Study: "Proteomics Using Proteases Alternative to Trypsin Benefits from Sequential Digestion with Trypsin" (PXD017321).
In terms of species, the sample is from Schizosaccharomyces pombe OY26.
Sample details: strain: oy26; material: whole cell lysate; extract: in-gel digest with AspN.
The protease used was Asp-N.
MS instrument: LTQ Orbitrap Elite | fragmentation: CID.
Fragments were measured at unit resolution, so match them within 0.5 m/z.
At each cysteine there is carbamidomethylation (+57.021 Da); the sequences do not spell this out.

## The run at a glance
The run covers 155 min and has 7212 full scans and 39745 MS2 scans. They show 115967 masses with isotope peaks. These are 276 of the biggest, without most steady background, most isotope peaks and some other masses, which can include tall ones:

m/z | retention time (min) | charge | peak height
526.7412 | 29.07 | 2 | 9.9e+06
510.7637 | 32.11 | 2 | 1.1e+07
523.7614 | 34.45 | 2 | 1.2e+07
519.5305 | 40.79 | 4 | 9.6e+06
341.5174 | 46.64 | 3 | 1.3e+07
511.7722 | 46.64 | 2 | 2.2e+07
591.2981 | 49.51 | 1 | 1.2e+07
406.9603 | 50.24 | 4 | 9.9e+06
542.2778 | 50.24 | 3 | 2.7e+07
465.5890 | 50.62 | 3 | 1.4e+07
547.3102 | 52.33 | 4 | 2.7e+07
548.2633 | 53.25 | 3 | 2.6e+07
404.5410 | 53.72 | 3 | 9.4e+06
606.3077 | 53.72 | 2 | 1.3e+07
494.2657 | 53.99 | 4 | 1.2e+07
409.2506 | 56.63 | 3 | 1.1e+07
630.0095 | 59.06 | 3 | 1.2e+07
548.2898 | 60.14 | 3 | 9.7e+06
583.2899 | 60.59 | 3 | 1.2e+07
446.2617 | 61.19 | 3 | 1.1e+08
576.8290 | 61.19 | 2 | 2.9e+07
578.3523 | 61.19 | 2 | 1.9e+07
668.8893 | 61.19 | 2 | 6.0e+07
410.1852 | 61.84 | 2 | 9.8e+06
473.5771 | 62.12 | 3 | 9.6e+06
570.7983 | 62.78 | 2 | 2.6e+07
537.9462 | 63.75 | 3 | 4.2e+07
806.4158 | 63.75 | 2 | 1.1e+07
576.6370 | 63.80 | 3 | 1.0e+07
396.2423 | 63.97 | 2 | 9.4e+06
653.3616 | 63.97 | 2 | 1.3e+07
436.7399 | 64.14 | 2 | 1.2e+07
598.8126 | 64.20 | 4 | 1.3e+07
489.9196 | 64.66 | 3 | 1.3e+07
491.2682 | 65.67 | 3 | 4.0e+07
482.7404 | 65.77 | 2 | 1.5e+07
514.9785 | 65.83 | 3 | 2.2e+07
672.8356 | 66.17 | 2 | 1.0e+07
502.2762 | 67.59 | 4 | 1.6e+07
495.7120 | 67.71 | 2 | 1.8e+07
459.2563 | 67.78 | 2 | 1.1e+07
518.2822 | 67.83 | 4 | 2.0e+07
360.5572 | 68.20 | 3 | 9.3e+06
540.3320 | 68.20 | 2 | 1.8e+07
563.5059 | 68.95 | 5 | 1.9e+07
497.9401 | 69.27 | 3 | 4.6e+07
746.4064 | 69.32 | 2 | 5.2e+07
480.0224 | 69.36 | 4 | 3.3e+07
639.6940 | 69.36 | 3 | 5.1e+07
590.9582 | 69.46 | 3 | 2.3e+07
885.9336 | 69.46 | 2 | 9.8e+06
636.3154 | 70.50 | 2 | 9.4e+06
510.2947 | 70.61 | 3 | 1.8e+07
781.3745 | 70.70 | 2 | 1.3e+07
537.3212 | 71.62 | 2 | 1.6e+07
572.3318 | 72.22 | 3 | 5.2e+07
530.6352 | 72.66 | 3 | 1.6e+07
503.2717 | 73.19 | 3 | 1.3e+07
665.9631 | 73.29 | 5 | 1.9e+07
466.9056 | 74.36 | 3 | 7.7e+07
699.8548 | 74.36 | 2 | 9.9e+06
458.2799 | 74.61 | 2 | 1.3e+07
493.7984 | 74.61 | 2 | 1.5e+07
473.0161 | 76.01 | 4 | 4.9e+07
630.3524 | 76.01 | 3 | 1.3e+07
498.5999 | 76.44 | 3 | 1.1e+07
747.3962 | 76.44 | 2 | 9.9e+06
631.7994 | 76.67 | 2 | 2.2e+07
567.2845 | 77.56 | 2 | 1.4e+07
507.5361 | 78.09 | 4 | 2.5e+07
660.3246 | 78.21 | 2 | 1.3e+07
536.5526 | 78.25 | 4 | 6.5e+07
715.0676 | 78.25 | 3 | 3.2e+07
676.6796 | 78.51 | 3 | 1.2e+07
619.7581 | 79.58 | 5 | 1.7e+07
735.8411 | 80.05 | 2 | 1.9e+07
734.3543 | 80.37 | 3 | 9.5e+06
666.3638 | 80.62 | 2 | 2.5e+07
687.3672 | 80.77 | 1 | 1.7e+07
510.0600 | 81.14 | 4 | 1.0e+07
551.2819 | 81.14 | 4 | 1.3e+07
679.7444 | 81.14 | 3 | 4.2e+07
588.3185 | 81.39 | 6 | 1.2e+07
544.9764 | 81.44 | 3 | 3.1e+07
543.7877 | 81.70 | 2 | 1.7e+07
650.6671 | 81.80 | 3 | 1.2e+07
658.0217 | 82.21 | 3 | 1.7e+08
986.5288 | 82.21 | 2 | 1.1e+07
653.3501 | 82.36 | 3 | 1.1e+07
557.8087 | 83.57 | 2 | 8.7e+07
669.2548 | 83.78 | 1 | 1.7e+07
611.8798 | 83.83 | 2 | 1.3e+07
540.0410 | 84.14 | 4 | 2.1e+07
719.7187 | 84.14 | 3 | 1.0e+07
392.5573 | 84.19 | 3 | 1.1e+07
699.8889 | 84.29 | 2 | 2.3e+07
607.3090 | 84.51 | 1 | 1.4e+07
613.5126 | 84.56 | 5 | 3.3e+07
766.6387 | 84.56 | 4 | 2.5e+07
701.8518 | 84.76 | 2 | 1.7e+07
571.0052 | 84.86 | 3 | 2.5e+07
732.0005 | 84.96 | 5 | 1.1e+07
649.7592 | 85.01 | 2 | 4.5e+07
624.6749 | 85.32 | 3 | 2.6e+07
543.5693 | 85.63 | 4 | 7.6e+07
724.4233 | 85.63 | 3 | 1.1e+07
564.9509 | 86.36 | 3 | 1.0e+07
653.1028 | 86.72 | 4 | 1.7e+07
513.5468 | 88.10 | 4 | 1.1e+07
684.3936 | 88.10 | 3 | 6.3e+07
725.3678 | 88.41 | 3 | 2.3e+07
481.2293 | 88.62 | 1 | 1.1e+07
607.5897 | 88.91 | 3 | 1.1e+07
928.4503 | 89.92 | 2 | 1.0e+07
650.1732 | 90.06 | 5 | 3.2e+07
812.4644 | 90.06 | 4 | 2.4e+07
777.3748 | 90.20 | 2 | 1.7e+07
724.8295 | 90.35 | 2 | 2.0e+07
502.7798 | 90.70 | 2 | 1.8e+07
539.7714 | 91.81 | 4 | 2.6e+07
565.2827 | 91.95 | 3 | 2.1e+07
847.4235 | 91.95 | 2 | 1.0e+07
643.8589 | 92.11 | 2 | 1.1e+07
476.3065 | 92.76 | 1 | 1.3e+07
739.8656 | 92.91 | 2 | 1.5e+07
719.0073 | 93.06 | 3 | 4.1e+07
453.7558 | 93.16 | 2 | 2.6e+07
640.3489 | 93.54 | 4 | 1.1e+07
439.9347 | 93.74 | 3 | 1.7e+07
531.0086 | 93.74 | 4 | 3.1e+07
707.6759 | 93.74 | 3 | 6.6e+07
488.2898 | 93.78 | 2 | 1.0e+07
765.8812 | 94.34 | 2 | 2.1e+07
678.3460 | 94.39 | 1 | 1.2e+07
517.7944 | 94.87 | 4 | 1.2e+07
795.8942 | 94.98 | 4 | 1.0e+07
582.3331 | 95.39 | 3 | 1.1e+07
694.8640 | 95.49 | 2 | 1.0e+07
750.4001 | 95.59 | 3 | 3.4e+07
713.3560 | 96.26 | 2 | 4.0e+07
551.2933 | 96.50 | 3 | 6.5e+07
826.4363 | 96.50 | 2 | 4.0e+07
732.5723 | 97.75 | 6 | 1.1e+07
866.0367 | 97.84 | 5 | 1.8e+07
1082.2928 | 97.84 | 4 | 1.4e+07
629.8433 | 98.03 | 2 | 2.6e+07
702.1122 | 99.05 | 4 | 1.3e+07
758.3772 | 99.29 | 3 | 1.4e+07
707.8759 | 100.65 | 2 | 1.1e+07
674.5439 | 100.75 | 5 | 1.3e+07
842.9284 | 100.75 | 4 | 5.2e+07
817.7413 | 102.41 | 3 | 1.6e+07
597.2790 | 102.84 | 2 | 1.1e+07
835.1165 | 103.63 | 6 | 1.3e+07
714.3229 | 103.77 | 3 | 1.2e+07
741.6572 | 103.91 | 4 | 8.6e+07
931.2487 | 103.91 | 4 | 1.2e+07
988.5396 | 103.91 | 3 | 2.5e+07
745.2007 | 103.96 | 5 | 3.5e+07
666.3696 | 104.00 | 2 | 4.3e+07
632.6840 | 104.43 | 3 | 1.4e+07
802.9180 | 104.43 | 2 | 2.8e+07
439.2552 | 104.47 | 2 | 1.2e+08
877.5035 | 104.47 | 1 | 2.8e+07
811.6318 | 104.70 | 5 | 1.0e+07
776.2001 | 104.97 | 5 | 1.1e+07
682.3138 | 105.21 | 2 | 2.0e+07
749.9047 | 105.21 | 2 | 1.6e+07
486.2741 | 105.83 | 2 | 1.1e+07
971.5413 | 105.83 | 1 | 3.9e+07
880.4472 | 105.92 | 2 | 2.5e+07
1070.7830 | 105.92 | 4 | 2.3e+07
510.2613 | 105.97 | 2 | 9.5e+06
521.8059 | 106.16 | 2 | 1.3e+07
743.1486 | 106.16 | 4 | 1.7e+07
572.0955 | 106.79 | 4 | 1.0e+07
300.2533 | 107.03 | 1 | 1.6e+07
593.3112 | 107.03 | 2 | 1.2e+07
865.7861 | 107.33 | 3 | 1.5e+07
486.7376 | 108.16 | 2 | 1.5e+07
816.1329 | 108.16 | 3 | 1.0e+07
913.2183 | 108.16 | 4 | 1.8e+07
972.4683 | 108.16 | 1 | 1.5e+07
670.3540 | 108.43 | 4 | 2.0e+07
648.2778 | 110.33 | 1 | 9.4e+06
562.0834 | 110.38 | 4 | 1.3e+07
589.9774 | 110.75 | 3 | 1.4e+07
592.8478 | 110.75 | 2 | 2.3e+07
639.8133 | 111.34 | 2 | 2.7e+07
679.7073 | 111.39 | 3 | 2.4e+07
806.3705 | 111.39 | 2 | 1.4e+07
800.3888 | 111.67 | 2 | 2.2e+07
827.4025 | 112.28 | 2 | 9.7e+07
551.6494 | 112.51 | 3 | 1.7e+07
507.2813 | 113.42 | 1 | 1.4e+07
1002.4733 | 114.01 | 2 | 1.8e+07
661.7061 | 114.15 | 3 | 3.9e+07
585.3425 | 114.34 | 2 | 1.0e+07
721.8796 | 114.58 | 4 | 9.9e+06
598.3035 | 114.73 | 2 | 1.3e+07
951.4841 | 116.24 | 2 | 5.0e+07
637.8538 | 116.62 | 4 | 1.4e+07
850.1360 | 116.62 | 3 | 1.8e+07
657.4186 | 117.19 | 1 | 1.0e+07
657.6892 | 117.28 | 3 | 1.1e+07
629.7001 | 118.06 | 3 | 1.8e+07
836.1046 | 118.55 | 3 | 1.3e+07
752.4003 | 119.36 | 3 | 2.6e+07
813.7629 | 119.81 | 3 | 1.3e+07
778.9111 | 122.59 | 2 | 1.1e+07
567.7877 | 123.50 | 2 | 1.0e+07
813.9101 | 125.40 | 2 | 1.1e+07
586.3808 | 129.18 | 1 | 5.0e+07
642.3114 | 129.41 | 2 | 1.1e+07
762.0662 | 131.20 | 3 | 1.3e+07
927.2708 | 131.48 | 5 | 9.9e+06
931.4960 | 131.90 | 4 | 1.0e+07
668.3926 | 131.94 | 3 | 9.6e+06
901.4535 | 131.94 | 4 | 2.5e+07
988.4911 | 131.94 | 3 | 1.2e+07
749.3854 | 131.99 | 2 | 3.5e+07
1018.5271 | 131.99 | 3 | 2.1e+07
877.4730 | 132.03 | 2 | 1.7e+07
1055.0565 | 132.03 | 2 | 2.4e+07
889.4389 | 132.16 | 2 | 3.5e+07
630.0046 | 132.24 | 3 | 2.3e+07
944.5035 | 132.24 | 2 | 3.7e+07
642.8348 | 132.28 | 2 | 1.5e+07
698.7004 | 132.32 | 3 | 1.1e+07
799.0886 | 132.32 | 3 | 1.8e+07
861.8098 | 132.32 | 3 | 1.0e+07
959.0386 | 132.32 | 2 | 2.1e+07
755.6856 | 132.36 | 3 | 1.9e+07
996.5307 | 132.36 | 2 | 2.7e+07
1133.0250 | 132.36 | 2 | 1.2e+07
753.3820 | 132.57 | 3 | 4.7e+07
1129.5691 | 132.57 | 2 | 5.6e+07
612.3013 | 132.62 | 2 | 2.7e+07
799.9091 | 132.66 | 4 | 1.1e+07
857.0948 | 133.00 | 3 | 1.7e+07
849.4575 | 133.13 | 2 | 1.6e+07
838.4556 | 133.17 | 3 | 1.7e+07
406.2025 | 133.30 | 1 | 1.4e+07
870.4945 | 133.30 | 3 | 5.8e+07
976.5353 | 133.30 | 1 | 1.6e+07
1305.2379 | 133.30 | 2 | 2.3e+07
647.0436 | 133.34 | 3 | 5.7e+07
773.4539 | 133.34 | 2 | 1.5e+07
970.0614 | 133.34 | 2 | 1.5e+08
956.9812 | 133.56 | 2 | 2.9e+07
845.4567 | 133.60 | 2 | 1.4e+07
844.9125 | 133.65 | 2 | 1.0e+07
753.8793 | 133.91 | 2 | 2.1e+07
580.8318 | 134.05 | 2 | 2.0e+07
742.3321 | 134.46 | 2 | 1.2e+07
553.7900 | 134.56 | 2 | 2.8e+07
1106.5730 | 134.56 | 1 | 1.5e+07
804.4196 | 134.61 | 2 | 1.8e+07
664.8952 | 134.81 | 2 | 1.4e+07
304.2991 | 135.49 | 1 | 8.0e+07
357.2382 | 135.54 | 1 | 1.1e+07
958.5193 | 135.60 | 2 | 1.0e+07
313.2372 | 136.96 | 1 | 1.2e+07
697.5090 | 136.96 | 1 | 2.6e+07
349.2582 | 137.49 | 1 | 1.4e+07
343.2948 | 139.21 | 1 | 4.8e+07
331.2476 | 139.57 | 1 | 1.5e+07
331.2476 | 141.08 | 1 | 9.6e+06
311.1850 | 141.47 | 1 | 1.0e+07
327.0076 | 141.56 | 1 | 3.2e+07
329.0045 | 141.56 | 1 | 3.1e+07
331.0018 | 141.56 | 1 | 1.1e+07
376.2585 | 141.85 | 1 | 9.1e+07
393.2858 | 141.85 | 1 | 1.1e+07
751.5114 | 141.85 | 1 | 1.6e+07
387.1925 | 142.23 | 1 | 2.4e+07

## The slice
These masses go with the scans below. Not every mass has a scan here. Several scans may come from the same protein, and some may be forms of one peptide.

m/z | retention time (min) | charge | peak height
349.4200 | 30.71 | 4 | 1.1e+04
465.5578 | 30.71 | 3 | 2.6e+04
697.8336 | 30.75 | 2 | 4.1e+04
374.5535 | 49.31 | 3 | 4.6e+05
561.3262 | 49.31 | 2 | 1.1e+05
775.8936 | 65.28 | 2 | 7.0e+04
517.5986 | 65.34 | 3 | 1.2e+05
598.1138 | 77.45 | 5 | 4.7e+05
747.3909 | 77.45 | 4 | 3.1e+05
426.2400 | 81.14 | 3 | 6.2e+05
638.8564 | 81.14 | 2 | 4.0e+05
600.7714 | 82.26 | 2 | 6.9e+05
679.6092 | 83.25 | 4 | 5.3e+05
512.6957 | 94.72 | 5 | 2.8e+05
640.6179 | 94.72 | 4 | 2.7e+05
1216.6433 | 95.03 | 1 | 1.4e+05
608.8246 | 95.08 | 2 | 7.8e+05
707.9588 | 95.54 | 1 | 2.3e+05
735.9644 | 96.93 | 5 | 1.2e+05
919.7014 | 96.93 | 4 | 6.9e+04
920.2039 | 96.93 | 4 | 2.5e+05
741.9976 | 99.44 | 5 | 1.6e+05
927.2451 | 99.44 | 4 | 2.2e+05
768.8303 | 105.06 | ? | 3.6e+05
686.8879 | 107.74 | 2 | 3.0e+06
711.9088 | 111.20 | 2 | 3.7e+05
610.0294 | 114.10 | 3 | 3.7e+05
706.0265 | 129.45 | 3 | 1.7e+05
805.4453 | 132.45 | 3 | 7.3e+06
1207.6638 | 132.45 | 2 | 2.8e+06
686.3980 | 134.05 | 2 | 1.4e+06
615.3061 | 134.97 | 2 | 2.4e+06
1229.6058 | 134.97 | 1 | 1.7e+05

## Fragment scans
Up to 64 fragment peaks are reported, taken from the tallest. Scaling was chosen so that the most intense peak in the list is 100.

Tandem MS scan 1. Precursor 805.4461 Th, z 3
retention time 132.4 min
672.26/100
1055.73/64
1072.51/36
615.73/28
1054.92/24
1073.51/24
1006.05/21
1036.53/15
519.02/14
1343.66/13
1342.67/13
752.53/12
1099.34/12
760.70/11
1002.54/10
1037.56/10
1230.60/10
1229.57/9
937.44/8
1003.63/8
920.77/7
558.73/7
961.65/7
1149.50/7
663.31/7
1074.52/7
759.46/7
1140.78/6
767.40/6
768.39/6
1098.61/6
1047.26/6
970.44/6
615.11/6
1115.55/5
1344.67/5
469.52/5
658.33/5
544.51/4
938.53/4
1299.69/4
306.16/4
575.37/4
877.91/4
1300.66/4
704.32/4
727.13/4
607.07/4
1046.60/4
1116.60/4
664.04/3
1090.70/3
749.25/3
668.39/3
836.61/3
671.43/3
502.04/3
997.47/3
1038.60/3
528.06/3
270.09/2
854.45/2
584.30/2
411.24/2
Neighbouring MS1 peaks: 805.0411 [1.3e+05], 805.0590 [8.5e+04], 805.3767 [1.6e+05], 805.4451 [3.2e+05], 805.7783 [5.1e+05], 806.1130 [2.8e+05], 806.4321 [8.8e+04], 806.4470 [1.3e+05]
What each peak is: 306.16 y3; 615.73 b11²⁺; 672.26 b12²⁺; 759.46 b7; 1002.54 b9; 1003.63 b9 iso1; 1054.92 b20²⁺; 1072.51 y11; 1073.51 y11 iso1; 1115.55 b10; 1116.60 b10 iso1; 1229.57 b11; 1299.69 y13; 1300.66 y13 iso1; 1342.67 b12; 1343.66 b12 iso1
Rank 1: DLFAKALNEINIPIAESVAVSTV - 0.99
From: Carbamoyl phosphate synthase arginine-specific large chain, mitochondrial (arg4, O94313)

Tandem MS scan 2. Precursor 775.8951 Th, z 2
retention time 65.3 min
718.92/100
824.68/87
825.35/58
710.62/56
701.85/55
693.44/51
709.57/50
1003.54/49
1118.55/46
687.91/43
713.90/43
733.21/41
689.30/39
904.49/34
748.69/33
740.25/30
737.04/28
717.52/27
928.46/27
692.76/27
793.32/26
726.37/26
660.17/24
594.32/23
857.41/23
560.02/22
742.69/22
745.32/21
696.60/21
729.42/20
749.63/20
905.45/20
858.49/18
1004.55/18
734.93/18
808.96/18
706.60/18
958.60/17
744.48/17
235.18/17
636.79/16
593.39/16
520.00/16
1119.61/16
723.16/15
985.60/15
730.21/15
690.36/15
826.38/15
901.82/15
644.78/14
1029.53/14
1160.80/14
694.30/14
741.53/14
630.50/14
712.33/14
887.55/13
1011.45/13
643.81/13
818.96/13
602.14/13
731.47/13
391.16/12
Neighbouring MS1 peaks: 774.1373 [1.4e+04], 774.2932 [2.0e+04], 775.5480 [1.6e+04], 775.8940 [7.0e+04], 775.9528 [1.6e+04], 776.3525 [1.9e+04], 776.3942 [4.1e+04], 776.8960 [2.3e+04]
What each peak is: 235.18 a2; 391.16 b3; 689.30 b6; 690.36 b6 iso1; 710.62 b13²⁺; 904.49 b8; 905.45 b8 iso1; 985.60 b9-H2O; 1003.54 b9; 1004.55 b9 iso1; 1118.55 b10; 1119.61 b10 iso1; 1160.80 y11
Rank 1: DFQAARSKVDEATL - 0.99
From: Tryptophan--tRNA ligase, cytoplasmic (wrs1, Q09692)

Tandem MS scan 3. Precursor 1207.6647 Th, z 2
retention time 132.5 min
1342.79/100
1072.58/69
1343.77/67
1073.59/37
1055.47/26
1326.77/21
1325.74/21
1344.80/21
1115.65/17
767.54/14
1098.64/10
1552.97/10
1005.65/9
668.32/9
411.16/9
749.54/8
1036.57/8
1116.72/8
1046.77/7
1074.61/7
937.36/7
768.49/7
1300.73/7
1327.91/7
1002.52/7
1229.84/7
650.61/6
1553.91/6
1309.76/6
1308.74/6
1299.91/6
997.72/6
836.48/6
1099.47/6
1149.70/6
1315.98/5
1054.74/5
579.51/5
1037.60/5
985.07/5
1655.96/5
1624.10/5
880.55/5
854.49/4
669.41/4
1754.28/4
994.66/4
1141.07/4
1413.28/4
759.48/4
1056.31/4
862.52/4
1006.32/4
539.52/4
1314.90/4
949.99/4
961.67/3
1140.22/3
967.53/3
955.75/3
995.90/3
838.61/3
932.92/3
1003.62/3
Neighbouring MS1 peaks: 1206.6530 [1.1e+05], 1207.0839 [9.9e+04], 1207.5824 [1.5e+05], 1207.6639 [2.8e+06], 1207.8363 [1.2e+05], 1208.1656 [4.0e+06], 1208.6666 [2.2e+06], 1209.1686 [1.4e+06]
Same neutral mass as scan 1, at another charge and at about the same time. The peaks in common include that scan's b7, b9, b10, b12 and y11.
What each peak is: 759.48 b7; 862.52 y9; 1002.52 b9; 1003.62 b9 iso1; 1005.65 b19²⁺; 1054.74 y11-H2O; 1072.58 y11; 1073.59 y11 iso1; 1098.64 b10-NH3; 1099.47 b10-NH3 iso1; 1115.65 b10; 1116.72 b10 iso1; 1325.74 b12-NH3; 1326.77 b12-NH3 iso1; 1342.79 b12; 1343.77 b12 iso1; 1552.97 b14; 1553.91 b14 iso1; 1655.96 y16
Rank 1: DLFAKALNEINIPIAESVAVSTV - 0.99
From: Carbamoyl phosphate synthase arginine-specific large chain, mitochondrial (arg4, O94313)

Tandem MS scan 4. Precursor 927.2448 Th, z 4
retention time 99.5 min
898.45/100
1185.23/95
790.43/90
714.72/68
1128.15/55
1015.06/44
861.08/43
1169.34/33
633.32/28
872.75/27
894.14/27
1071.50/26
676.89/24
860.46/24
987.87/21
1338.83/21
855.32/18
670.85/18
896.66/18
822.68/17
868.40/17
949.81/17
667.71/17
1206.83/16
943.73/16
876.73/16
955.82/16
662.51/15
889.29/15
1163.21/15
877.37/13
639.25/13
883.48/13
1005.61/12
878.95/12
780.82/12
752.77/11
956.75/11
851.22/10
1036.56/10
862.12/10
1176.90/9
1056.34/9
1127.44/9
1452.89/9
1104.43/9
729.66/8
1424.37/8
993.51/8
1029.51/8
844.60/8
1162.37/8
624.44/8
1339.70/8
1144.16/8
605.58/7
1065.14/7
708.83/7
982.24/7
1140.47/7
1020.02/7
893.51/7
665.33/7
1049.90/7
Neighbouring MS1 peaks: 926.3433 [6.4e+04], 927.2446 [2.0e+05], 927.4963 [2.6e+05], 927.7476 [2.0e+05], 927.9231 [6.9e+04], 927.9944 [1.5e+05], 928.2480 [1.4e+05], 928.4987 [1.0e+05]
What each peak is: 605.58 b17³⁺; 639.25 b18³⁺; 665.33 a7; 676.89 b19³⁺; 714.72 b20³⁺; 790.43 b22³⁺; 822.68 b23³⁺; 896.66 y17²⁺; 898.45 b25³⁺ or b17-H2O²⁺; 943.73 y9; 955.82 b27³⁺; 993.51 b28³⁺; 1127.44 y11 or b21²⁺; 1338.83 y13; 1339.70 y13 iso1; 1452.89 y14
Rank 1: DYSGAQAIKALRESSVHTILINPNIATIQSSHSLA - 0.90
From: Carbamoyl phosphate synthase arginine-specific large chain, mitochondrial (arg4, O94313)

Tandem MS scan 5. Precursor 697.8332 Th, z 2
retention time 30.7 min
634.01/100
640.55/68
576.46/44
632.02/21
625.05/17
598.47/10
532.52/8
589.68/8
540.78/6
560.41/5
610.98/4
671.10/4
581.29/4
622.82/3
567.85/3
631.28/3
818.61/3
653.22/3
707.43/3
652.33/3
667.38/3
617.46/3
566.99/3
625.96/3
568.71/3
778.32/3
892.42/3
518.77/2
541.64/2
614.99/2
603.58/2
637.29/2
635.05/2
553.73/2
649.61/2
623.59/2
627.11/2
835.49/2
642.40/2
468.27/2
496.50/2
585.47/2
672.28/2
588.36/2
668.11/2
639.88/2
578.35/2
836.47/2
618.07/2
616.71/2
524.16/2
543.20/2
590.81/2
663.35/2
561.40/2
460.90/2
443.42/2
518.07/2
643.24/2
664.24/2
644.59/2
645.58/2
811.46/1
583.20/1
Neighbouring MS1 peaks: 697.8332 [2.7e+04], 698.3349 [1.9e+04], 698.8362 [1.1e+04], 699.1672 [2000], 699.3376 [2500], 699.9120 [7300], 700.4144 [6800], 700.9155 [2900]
What each peak is: 532.52 b8²⁺ or a4; 589.68 b9²⁺; 617.46 y5; 625.05 b10²⁺; 640.55 y10²⁺; 707.43 b5; 778.32 b6; 835.49 y7
Rank 1: DCQRFARENAK - 0.98
From: Tryptophan--tRNA ligase, cytoplasmic (wrs1, Q09692)

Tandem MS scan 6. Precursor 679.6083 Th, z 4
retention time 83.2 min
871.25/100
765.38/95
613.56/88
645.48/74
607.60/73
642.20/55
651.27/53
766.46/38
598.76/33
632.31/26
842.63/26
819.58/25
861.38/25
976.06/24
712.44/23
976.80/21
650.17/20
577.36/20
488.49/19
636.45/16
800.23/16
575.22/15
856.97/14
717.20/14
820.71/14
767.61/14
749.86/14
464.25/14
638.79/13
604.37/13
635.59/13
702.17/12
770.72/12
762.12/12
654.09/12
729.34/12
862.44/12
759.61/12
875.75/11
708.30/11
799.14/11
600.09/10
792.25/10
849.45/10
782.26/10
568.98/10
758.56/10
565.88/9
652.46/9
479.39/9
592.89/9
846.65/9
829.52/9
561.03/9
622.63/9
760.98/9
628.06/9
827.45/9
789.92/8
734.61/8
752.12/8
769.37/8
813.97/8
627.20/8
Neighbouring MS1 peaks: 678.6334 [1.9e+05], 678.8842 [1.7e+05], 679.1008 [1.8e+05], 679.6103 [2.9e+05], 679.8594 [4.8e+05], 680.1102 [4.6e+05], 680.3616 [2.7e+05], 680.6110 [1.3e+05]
What each peak is: 464.25 y4; 577.36 y5; 613.56 b17³⁺; 651.27 b18³⁺; 765.38 y7; 766.46 y7 iso1; 871.25 b16²⁺; 976.06 b18²⁺
Rank 1: DDMGVFARNHVKVLGTPISTLKTSE - 0.90
From: Carbamoyl phosphate synthase arginine-specific large chain, mitochondrial (arg4, O94313)

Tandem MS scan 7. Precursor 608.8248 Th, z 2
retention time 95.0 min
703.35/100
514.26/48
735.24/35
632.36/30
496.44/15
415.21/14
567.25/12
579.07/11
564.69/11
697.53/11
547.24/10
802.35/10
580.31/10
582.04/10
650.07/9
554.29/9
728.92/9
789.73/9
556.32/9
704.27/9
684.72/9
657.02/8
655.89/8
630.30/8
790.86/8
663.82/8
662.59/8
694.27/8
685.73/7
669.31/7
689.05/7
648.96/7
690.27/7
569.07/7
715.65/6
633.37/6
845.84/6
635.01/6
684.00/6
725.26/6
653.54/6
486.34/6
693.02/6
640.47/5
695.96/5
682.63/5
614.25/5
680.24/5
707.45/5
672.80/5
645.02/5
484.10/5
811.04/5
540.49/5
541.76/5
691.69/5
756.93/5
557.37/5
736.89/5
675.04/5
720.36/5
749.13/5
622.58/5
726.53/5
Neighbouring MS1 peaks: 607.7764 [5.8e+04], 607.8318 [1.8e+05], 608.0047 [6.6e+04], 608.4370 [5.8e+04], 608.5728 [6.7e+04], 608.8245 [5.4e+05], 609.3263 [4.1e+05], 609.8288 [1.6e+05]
What each peak is: 415.21 b4; 486.34 a5; 514.26 b5; 567.25 b6-H2O; 632.36 y6; 633.37 y6 iso1; 703.35 y7; 704.27 y7 iso1; 802.35 y8
Rank 1: DSIVVAPSQTLS - 0.90
From: Carbamoyl phosphate synthase arginine-specific large chain, mitochondrial (arg4, O94313)

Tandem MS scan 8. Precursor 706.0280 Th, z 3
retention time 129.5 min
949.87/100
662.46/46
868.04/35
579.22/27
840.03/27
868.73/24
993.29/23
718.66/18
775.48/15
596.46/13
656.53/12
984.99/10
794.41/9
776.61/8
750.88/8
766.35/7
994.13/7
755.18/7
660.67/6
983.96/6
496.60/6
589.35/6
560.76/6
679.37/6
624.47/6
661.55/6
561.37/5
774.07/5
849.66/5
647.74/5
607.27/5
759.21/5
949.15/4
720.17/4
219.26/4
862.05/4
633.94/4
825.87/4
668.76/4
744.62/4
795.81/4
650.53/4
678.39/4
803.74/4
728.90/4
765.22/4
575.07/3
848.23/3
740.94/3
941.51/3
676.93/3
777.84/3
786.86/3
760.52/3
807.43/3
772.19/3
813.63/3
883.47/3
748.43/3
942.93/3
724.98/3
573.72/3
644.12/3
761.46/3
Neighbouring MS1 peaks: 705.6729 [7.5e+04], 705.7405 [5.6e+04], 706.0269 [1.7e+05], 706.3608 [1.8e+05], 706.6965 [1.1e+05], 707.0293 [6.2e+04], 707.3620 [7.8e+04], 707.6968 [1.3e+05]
What each peak is: 219.26 y2; 579.22 b15³⁺; 596.46 b10²⁺; 656.53 b17-H2O³⁺; 718.66 b12²⁺; 775.48 b13²⁺ or b6-H2O; 794.41 y7; 868.04 b15²⁺; 949.87 b16²⁺; 993.29 b17²⁺
Rank 1: DRRFFAVVEAMLNQGYSI - 0.99
From: Carbamoyl phosphate synthase arginine-specific large chain, mitochondrial (arg4, O94313)

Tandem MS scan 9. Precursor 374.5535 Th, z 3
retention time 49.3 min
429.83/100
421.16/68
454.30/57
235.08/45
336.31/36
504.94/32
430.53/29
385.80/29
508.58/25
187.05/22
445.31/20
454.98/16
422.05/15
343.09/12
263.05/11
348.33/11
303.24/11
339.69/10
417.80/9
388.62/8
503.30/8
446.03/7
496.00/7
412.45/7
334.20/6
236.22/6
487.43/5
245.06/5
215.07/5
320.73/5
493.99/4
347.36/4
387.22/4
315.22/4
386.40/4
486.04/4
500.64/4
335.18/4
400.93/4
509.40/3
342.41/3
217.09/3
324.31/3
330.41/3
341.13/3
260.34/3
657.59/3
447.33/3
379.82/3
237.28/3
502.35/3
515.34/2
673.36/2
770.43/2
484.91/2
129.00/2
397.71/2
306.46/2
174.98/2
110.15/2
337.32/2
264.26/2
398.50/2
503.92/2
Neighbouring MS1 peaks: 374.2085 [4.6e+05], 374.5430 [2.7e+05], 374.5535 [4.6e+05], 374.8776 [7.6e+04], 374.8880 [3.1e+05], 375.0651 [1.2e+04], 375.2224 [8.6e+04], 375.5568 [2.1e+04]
What each peak is: 110.15 immonium H; 187.05 a2; 215.07 b2; 260.34 y2; 303.24 y7³⁺; 334.20 b3-H2O; 336.31 y8³⁺; 385.80 y6²⁺; 454.30 y7²⁺; 487.43 y4; 673.36 y5; 770.43 y6
Rank 1: DVHPWVKKI - 0.99
From: Carbamoyl phosphate synthase arginine-specific large chain, mitochondrial (arg4, O94313)

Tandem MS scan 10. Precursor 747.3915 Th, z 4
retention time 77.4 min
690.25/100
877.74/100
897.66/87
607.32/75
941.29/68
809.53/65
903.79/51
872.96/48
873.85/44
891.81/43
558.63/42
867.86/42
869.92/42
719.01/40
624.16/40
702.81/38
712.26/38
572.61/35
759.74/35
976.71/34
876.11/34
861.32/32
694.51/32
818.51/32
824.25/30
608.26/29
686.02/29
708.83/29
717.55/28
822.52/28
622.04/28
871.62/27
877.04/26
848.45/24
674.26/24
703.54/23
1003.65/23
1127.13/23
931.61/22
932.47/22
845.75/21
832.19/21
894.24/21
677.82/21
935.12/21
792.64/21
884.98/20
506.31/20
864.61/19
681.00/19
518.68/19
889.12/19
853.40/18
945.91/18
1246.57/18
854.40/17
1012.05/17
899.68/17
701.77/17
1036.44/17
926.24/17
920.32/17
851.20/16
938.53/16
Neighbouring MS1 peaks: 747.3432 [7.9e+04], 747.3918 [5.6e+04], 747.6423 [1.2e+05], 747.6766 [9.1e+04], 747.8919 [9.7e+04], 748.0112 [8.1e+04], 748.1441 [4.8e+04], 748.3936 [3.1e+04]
What each peak is: 506.31 y4; 607.32 y5; 608.26 y5 iso1; 622.04 b11²⁺; 686.02 b12²⁺; 702.81 y13²⁺; 759.74 y14²⁺; 848.45 y7; 872.96 y16²⁺; 876.11 y24³⁺; 1036.44 y9; 1246.57 y11
Rank 1: DDMGVFARNHVKVLGTPISTLKTSEDR - 0.99
From: Carbamoyl phosphate synthase arginine-specific large chain, mitochondrial (arg4, O94313)

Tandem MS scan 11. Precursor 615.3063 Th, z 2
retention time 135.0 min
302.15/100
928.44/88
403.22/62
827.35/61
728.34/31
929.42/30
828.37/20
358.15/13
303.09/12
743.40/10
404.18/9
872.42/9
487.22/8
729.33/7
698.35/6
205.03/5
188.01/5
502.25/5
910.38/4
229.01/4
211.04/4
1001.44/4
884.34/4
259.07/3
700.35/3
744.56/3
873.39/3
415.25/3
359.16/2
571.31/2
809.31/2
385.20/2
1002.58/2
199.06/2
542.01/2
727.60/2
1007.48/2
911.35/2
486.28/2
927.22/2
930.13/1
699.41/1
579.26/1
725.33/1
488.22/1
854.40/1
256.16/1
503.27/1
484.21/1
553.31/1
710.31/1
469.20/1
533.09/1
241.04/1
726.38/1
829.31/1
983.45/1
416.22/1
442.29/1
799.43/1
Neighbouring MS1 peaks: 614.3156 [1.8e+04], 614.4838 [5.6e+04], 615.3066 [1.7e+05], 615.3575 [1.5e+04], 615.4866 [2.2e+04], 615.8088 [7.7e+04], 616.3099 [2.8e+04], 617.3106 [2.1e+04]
What each peak is: 188.01 y1-NH3; 205.03 y1; 211.04 b2-H2O; 229.01 b2; 302.15 y2; 358.15 b3; 359.16 b3 iso1; 385.20 y3-H2O; 403.22 y3; 404.18 y3 iso1; 487.22 b4; 488.22 b4 iso1; 502.25 y4; 503.27 y4 iso1; 700.35 a6; 728.34 b6; 729.33 b6 iso1; 743.40 y6; 744.56 y6 iso1; 809.31 b7-H2O; 827.35 b7; 828.37 b7 iso1; 872.42 y7; 873.39 y7 iso1; 910.38 b8-H2O; 928.44 b8; 929.42 b8 iso1; 1001.44 y8; 1002.58 y8 iso1
Rank 1: (+42.01)-SVEEQIVTPW - 0.99
From: Tryptophan--tRNA ligase, cytoplasmic (wrs1, Q09692)

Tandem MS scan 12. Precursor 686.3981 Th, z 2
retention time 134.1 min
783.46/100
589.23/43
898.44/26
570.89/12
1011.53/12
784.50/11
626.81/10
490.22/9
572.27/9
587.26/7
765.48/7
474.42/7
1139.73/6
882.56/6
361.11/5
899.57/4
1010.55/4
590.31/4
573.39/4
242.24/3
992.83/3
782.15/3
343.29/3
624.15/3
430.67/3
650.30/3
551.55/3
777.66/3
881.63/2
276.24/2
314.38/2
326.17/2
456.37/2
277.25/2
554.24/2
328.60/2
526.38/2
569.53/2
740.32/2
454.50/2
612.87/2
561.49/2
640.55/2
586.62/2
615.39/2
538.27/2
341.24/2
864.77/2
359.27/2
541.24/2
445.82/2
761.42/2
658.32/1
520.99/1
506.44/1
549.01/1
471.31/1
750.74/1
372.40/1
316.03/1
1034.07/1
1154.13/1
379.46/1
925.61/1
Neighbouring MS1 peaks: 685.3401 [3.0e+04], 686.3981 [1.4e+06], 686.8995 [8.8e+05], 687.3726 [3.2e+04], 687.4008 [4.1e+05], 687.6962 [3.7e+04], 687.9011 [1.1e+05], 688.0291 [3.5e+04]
What each peak is: 361.11 y3; 490.22 b4; 572.27 b5-NH3; 589.23 b5; 590.31 b5 iso1; 765.48 y7-H2O; 783.46 y7; 784.50 y7 iso1; 882.56 y8; 898.44 b8; 899.57 b8 iso1; 1010.55 y9; 1011.53 b9
Rank 1: DVFQVPLVIQLT - 0.99
From: Tryptophan--tRNA ligase, cytoplasmic (wrs1, Q09692)

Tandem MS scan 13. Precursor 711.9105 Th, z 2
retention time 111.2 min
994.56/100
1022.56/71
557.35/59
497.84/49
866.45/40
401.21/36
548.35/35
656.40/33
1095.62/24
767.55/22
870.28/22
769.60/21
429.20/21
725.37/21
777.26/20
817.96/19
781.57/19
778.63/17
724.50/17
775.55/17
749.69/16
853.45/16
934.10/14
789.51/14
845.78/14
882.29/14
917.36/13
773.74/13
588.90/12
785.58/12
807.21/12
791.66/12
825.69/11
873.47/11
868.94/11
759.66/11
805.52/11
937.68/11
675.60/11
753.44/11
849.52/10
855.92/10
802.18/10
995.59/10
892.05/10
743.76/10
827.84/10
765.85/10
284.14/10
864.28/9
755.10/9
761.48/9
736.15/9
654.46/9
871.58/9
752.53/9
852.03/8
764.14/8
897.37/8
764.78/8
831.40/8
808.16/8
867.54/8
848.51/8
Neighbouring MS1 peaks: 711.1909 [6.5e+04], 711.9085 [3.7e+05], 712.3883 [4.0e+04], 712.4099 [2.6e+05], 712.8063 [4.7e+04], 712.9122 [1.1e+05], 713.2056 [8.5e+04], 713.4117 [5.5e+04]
What each peak is: 401.21 y3; 429.20 b4; 497.84 y8²⁺; 548.35 y9²⁺; 557.35 y4; 654.46 y11²⁺ or b6; 656.40 y5; 767.55 b7; 769.60 y6; 848.51 b8-H2O; 866.45 b8; 867.54 b8 iso1; 994.56 y8; 995.59 y8 iso1; 1022.56 b9; 1095.62 y9
Rank 1: DIVTPQIVRPWV - 0.99
From: Putative glutathione S-transferase C460.02c (SPBC460.02c, B5BP46)

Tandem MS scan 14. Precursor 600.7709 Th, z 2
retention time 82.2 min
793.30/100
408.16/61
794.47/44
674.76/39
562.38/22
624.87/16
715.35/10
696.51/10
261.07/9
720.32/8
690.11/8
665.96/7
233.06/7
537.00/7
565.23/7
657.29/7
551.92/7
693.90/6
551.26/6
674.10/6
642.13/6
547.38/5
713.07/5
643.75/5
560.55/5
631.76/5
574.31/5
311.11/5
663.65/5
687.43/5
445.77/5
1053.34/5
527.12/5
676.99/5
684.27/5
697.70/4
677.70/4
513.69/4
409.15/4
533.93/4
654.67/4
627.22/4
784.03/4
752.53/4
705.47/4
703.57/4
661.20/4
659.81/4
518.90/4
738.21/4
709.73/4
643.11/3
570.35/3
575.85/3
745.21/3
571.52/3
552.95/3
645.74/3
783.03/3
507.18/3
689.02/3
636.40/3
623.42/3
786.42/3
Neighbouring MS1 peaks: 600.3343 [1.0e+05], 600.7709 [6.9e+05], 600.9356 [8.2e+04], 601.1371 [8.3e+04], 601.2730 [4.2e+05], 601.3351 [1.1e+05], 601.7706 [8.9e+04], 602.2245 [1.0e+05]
What each peak is: 311.11 y2; 408.16 y3; 409.15 y3 iso1; 507.18 y4; 793.30 b7; 794.47 b7 iso1; 1053.34 b9
Rank 1: DMFRGSVPYE - 0.90
From: Putative glutathione S-transferase C460.02c (SPBC460.02c, B5BP46)

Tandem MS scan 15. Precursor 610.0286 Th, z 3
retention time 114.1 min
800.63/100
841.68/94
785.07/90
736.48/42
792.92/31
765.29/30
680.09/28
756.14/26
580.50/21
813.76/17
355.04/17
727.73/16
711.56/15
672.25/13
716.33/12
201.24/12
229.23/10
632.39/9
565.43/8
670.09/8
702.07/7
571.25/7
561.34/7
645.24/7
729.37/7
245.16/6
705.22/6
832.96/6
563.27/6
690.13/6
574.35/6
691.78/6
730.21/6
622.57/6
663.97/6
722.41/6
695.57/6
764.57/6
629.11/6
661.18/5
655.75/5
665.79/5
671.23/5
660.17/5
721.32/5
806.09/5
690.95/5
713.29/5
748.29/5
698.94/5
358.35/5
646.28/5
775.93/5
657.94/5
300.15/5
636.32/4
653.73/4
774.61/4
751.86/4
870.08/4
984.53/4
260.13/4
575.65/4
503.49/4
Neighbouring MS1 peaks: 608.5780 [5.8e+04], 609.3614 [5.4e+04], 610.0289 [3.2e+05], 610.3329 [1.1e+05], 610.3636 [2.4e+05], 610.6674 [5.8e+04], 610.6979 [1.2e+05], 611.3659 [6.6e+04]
What each peak is: 201.24 a2; 229.23 b2; 260.13 y3; 300.15 b3; 580.50 b16³⁺; 711.56 b13²⁺; 716.33 y7; 765.29 y14²⁺; 785.07 b14²⁺; 800.63 y15²⁺; 841.68 b15²⁺; 870.08 b16²⁺; 984.53 b9
Rank 1: DLAAKFPLQKLPVFIGA - 0.99
From: Putative glutathione S-transferase C460.02c (SPBC460.02c, B5BP46) (or a close relative)

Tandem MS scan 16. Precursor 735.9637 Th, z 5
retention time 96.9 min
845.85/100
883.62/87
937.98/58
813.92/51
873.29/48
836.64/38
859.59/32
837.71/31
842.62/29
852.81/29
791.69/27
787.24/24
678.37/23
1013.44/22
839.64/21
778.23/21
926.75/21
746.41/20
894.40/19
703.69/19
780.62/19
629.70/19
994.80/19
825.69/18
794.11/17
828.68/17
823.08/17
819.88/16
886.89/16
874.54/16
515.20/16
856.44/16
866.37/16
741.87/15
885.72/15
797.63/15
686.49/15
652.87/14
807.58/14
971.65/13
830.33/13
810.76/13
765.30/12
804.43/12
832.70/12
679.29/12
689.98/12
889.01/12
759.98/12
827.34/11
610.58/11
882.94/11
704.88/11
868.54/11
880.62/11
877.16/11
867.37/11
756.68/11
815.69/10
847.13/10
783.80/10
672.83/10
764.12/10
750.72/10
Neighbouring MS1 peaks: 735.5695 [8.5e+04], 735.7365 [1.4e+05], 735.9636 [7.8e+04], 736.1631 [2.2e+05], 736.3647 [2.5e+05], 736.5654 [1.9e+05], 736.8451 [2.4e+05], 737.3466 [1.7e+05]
What each peak is: 515.20 y5; 678.37 y6; 679.29 y6 iso1; 765.30 y7; 845.85 b22³⁺; 866.37 y8; 867.37 y8 iso1
Rank 1: DVHPWVKKIDTLAAEFPAHTNYLYTSYNASSH - 0.90
From: Carbamoyl phosphate synthase arginine-specific large chain, mitochondrial (arg4, O94313)

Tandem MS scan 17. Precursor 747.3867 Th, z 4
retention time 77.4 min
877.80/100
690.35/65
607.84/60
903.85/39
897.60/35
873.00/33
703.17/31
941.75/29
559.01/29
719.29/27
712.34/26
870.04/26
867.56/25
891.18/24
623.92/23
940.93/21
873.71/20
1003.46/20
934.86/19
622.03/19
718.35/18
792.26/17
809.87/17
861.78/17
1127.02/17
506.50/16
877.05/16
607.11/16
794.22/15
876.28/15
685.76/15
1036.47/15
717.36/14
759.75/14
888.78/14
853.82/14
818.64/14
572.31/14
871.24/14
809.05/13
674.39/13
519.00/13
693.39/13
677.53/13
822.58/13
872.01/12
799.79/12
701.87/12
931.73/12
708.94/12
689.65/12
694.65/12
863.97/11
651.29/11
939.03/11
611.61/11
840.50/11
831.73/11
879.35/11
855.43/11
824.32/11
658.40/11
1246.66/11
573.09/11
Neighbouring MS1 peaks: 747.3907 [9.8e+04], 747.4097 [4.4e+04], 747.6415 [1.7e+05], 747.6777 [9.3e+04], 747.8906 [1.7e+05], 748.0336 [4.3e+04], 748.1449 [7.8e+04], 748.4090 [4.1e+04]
Same precursor as scan 10 and at about the same time. The peaks in common include scan 10's b11²⁺, y5, y9, y11, y13²⁺, y14²⁺ and y16²⁺.
What each peak is: 572.31 b10²⁺; 607.11 y5; 622.03 b11²⁺; 703.17 y13²⁺; 717.36 y6-H2O; 718.35 y6-NH3 or b7-H2O; 759.75 y14²⁺; 809.05 y15²⁺; 873.00 y16²⁺; 1036.47 y9; 1246.66 y11
Rank 1: DDMGVFARNHVKVLGTPISTLKTSEDR - 0.90
From: Carbamoyl phosphate synthase arginine-specific large chain, mitochondrial (arg4, O94313)

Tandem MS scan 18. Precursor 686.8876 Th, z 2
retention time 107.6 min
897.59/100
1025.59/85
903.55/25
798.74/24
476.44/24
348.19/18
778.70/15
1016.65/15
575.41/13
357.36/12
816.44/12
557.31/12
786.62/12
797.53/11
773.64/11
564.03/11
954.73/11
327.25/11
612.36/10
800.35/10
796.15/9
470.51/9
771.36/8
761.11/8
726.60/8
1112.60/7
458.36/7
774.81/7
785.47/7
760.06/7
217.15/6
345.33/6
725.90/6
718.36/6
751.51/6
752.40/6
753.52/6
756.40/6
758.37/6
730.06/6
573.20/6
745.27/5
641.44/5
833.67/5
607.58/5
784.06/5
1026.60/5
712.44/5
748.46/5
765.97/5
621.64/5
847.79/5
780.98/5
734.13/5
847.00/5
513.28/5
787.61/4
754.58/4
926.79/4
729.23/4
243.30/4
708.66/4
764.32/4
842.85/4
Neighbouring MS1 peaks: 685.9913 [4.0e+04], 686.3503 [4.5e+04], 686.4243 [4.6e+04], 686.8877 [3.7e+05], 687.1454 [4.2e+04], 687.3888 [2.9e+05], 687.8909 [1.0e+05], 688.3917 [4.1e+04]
What each peak is: 243.30 y2-H2O; 348.19 y3; 357.36 b3; 458.36 y5-H2O; 470.51 b4; 476.44 y5; 557.31 b5; 564.03 y11-H2O²⁺; 575.41 y6; 816.44 y8; 897.59 b8; 903.55 y9; 954.73 b9; 1016.65 y10; 1025.59 b10; 1026.60 b10 iso1; 1112.60 b11
Rank 1: DLQISKLVGASEL - 0.99
From: Carbamoyl phosphate synthase arginine-specific large chain, mitochondrial (arg4, O94313)

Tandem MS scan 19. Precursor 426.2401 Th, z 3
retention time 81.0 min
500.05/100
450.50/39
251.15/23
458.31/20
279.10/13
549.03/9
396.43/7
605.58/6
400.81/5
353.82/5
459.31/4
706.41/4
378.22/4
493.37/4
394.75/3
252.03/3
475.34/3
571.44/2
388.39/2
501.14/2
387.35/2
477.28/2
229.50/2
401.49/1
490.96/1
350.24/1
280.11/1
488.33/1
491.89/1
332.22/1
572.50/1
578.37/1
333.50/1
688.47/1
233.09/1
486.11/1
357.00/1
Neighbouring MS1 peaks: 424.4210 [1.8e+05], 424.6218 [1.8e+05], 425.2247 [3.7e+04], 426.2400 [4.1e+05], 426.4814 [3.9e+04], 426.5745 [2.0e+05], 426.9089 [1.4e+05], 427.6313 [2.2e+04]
What each peak is: 251.15 a2; 279.10 b2; 353.82 b6²⁺; 378.22 b3; 400.81 y6²⁺; 450.50 y7²⁺; 458.31 y3; 500.05 y8²⁺; 571.44 y4; 706.41 b6
Rank 1: DYVVTKIPRW - 0.99
From: Carbamoyl phosphate synthase arginine-specific large chain, mitochondrial (arg4, O94313)

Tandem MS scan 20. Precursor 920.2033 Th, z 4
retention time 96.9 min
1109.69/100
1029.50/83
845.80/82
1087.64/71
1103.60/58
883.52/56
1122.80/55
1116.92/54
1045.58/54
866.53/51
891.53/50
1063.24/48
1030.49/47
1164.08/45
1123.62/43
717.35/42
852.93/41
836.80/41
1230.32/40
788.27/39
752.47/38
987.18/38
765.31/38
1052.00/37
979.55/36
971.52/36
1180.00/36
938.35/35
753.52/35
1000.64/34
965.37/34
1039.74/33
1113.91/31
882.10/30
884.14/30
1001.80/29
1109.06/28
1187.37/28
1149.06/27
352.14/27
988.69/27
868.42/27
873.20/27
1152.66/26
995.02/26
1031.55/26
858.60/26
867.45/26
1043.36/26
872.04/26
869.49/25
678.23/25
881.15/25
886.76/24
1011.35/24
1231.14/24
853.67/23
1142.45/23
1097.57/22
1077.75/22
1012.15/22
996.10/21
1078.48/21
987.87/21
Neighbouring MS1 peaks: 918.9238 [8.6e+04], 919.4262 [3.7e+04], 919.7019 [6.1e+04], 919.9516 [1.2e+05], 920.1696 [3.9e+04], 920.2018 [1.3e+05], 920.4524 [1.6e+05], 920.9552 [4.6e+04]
What each peak is: 352.14 b3; 678.23 y6; 752.47 b13²⁺; 765.31 y7; 788.27 b14²⁺; 845.80 b22³⁺; 858.60 y23³⁺; 866.53 y8; 867.45 y8 iso1; 971.52 b25³⁺; 987.18 y17²⁺; 1011.35 y9-H2O; 1029.50 y9; 1030.49 y9 iso1; 1103.60 b9; 1109.06 y29³⁺; 1122.80 y20²⁺; 1142.45 y10
Rank 1: DVHPWVKKIDTLAAEFPAHTNYLYTSYNASSH with an M+2 precursor - 0.60; DVHPWVKKIDTLAAEFPAHTN(+0.98)YLYTSYNASSH with an M+1 precursor - 0.25
The extra dalton could be deamidation or an isotope peak.
From: Carbamoyl phosphate synthase arginine-specific large chain, mitochondrial (arg4, O94313)

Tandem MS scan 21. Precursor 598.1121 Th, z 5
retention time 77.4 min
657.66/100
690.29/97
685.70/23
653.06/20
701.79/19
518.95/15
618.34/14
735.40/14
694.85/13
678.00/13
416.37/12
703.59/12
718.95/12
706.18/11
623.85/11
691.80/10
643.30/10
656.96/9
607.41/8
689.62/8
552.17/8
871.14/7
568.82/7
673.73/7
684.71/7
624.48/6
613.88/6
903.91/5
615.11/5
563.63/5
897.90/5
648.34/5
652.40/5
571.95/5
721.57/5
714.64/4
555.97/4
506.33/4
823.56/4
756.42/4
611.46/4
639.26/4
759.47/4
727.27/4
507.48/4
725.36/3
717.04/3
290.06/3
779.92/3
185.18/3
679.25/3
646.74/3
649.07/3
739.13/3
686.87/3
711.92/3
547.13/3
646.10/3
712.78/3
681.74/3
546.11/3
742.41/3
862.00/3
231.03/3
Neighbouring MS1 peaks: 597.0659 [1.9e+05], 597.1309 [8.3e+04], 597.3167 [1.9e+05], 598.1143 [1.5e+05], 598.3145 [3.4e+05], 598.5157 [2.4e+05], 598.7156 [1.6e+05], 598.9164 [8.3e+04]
Same neutral mass as scan 10, at another charge and at about the same time. The peaks in common include that scan's b12²⁺, y4, y5 and y14²⁺.
What each peak is: 231.03 b2; 290.06 y2; 506.33 y4; 518.95 y9²⁺; 607.41 y5; 623.85 y11²⁺; 685.70 b12²⁺; 735.40 y6; 759.47 y14²⁺; 871.14 b16²⁺
Rank 1: DDMGVFARNHVKVLGTPISTLKTSEDR - 0.90
From: Carbamoyl phosphate synthase arginine-specific large chain, mitochondrial (arg4, O94313)

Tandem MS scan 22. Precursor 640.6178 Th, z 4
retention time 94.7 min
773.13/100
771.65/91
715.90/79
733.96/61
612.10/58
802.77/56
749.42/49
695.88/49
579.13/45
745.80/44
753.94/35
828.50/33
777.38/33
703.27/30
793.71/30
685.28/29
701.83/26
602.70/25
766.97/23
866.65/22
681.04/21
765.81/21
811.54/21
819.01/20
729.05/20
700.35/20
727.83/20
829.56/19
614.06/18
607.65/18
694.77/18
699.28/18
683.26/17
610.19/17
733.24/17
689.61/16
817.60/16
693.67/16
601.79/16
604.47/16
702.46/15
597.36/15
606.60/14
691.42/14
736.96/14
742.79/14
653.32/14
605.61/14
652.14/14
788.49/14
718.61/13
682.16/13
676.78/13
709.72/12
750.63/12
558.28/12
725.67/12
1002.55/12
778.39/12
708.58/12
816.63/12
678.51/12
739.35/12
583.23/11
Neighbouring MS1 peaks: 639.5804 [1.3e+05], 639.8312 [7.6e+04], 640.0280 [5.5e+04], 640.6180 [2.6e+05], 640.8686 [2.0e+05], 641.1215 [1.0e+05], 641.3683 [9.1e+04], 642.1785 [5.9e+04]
What each peak is: 602.70 y5; 715.90 y6; 749.42 y20³⁺; 802.77 b15²⁺
Rank 1: DKAFKESAARAIDSLKIINELVK - 0.99
From: Putative glutathione S-transferase C460.02c (SPBC460.02c, B5BP46)

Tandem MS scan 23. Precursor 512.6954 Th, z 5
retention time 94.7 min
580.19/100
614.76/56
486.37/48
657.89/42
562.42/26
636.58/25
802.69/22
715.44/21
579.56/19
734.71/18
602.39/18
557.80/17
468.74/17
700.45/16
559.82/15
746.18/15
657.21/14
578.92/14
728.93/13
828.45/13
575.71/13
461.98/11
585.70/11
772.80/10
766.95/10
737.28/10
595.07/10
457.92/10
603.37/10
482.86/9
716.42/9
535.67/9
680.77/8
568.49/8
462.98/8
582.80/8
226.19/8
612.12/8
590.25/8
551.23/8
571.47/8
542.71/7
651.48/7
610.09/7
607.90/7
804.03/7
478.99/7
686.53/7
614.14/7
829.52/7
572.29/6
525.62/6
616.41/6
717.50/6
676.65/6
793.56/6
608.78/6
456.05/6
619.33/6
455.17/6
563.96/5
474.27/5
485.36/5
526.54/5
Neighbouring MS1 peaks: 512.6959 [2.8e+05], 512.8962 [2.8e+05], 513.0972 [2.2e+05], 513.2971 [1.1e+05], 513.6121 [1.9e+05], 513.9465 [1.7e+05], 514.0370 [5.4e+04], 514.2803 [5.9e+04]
The same neutral mass as scan 22, in a different charge state and at about the same time. Recurring here: that scan's b15²⁺, y5 and y6.
What each peak is: 226.19 b2-H2O; 486.37 y13³⁺; 590.25 b5; 602.39 y5; 614.76 y17³⁺; 636.58 y11²⁺; 715.44 y6; 716.42 y6 iso1; 746.18 b14²⁺; 802.69 b15²⁺; 828.45 y7; 829.52 y7 iso1
Rank 1: DKAFKESAARAIDSLKIINELVK - 0.99
From: Putative glutathione S-transferase C460.02c (SPBC460.02c, B5BP46)

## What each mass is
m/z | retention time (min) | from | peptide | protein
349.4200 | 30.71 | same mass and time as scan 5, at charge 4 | DCQRFARENAK | wrs1
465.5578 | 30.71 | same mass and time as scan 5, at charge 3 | DCQRFARENAK | wrs1
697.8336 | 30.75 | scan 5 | DCQRFARENAK | wrs1
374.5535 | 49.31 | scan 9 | DVHPWVKKI | arg4
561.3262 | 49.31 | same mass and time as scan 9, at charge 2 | DVHPWVKKI | arg4
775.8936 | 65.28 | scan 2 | DFQAARSKVDEATL | wrs1
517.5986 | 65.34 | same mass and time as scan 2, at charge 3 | DFQAARSKVDEATL | wrs1
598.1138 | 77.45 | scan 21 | DDMGVFARNHVKVLGTPISTLKTSEDR | arg4
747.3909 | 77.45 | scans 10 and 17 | DDMGVFARNHVKVLGTPISTLKTSEDR | arg4
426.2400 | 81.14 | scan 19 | DYVVTKIPRW | arg4
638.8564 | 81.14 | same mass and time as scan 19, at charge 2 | DYVVTKIPRW | arg4
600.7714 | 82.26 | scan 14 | DMFRGSVPYE | SPBC460.02c
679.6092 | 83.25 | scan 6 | DDMGVFARNHVKVLGTPISTLKTSE | arg4
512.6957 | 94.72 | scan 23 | DKAFKESAARAIDSLKIINELVK | SPBC460.02c
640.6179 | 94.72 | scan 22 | DKAFKESAARAIDSLKIINELVK | SPBC460.02c
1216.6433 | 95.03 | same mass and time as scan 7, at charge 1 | DSIVVAPSQTLS | arg4
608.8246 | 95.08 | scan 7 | DSIVVAPSQTLS | arg4
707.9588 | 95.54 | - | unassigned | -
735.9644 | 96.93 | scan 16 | DVHPWVKKIDTLAAEFPAHTNYLYTSYNASSH | arg4
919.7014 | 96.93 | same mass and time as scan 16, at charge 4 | DVHPWVKKIDTLAAEFPAHTNYLYTSYNASSH | arg4
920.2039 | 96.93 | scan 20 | DVHPWVKKIDTLAAEFPAHTNYLYTSYNASSH with an M+2 precursor (uncertain) | arg4
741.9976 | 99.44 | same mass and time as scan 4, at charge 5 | DYSGAQAIKALRESSVHTILINPNIATIQSSHSLA | arg4
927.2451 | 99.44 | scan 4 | DYSGAQAIKALRESSVHTILINPNIATIQSSHSLA | arg4
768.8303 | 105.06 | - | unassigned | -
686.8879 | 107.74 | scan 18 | DLQISKLVGASEL | arg4
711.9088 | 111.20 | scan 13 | DIVTPQIVRPWV | SPBC460.02c
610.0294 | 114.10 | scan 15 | DLAAKFPLQKLPVFIGA | SPBC460.02c (or a close relative)
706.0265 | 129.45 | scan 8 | DRRFFAVVEAMLNQGYSI | arg4
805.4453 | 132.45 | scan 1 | DLFAKALNEINIPIAESVAVSTV | arg4
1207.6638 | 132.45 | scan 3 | DLFAKALNEINIPIAESVAVSTV | arg4
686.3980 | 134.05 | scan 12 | DVFQVPLVIQLT | wrs1
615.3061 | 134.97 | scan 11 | (+42.01)-SVEEQIVTPW | wrs1
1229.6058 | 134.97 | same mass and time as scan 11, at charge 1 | (+42.01)-SVEEQIVTPW | wrs1

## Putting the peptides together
- Scans 1, 3, 4, 6, 7, 8, 9, 10, 16, 17, 18, 19, 20 and 21: 10 peptides of Carbamoyl phosphate synthase arginine-specific large chain, mitochondrial (arg4, O94313). These scans cover residues 106-140, 182-231, 323-334, 428-437, 501-518, 569-581 and 591-622 of its 1160 residues.
- Scans 2, 5, 11 and 12: 4 peptides of Tryptophan--tRNA ligase, cytoplasmic (wrs1, Q09692). These scans cover residues 2-11, 112-123, 138-148 and 370-383 of its 395 residues.
- Scans 13, 14, 15, 22 and 23: 4 peptides of Putative glutathione S-transferase C460.02c (SPBC460.02c, B5BP46). These scans cover residues 42-58 and 106-150 of its 220 residues. 1 of the peptides could also come from a close relative.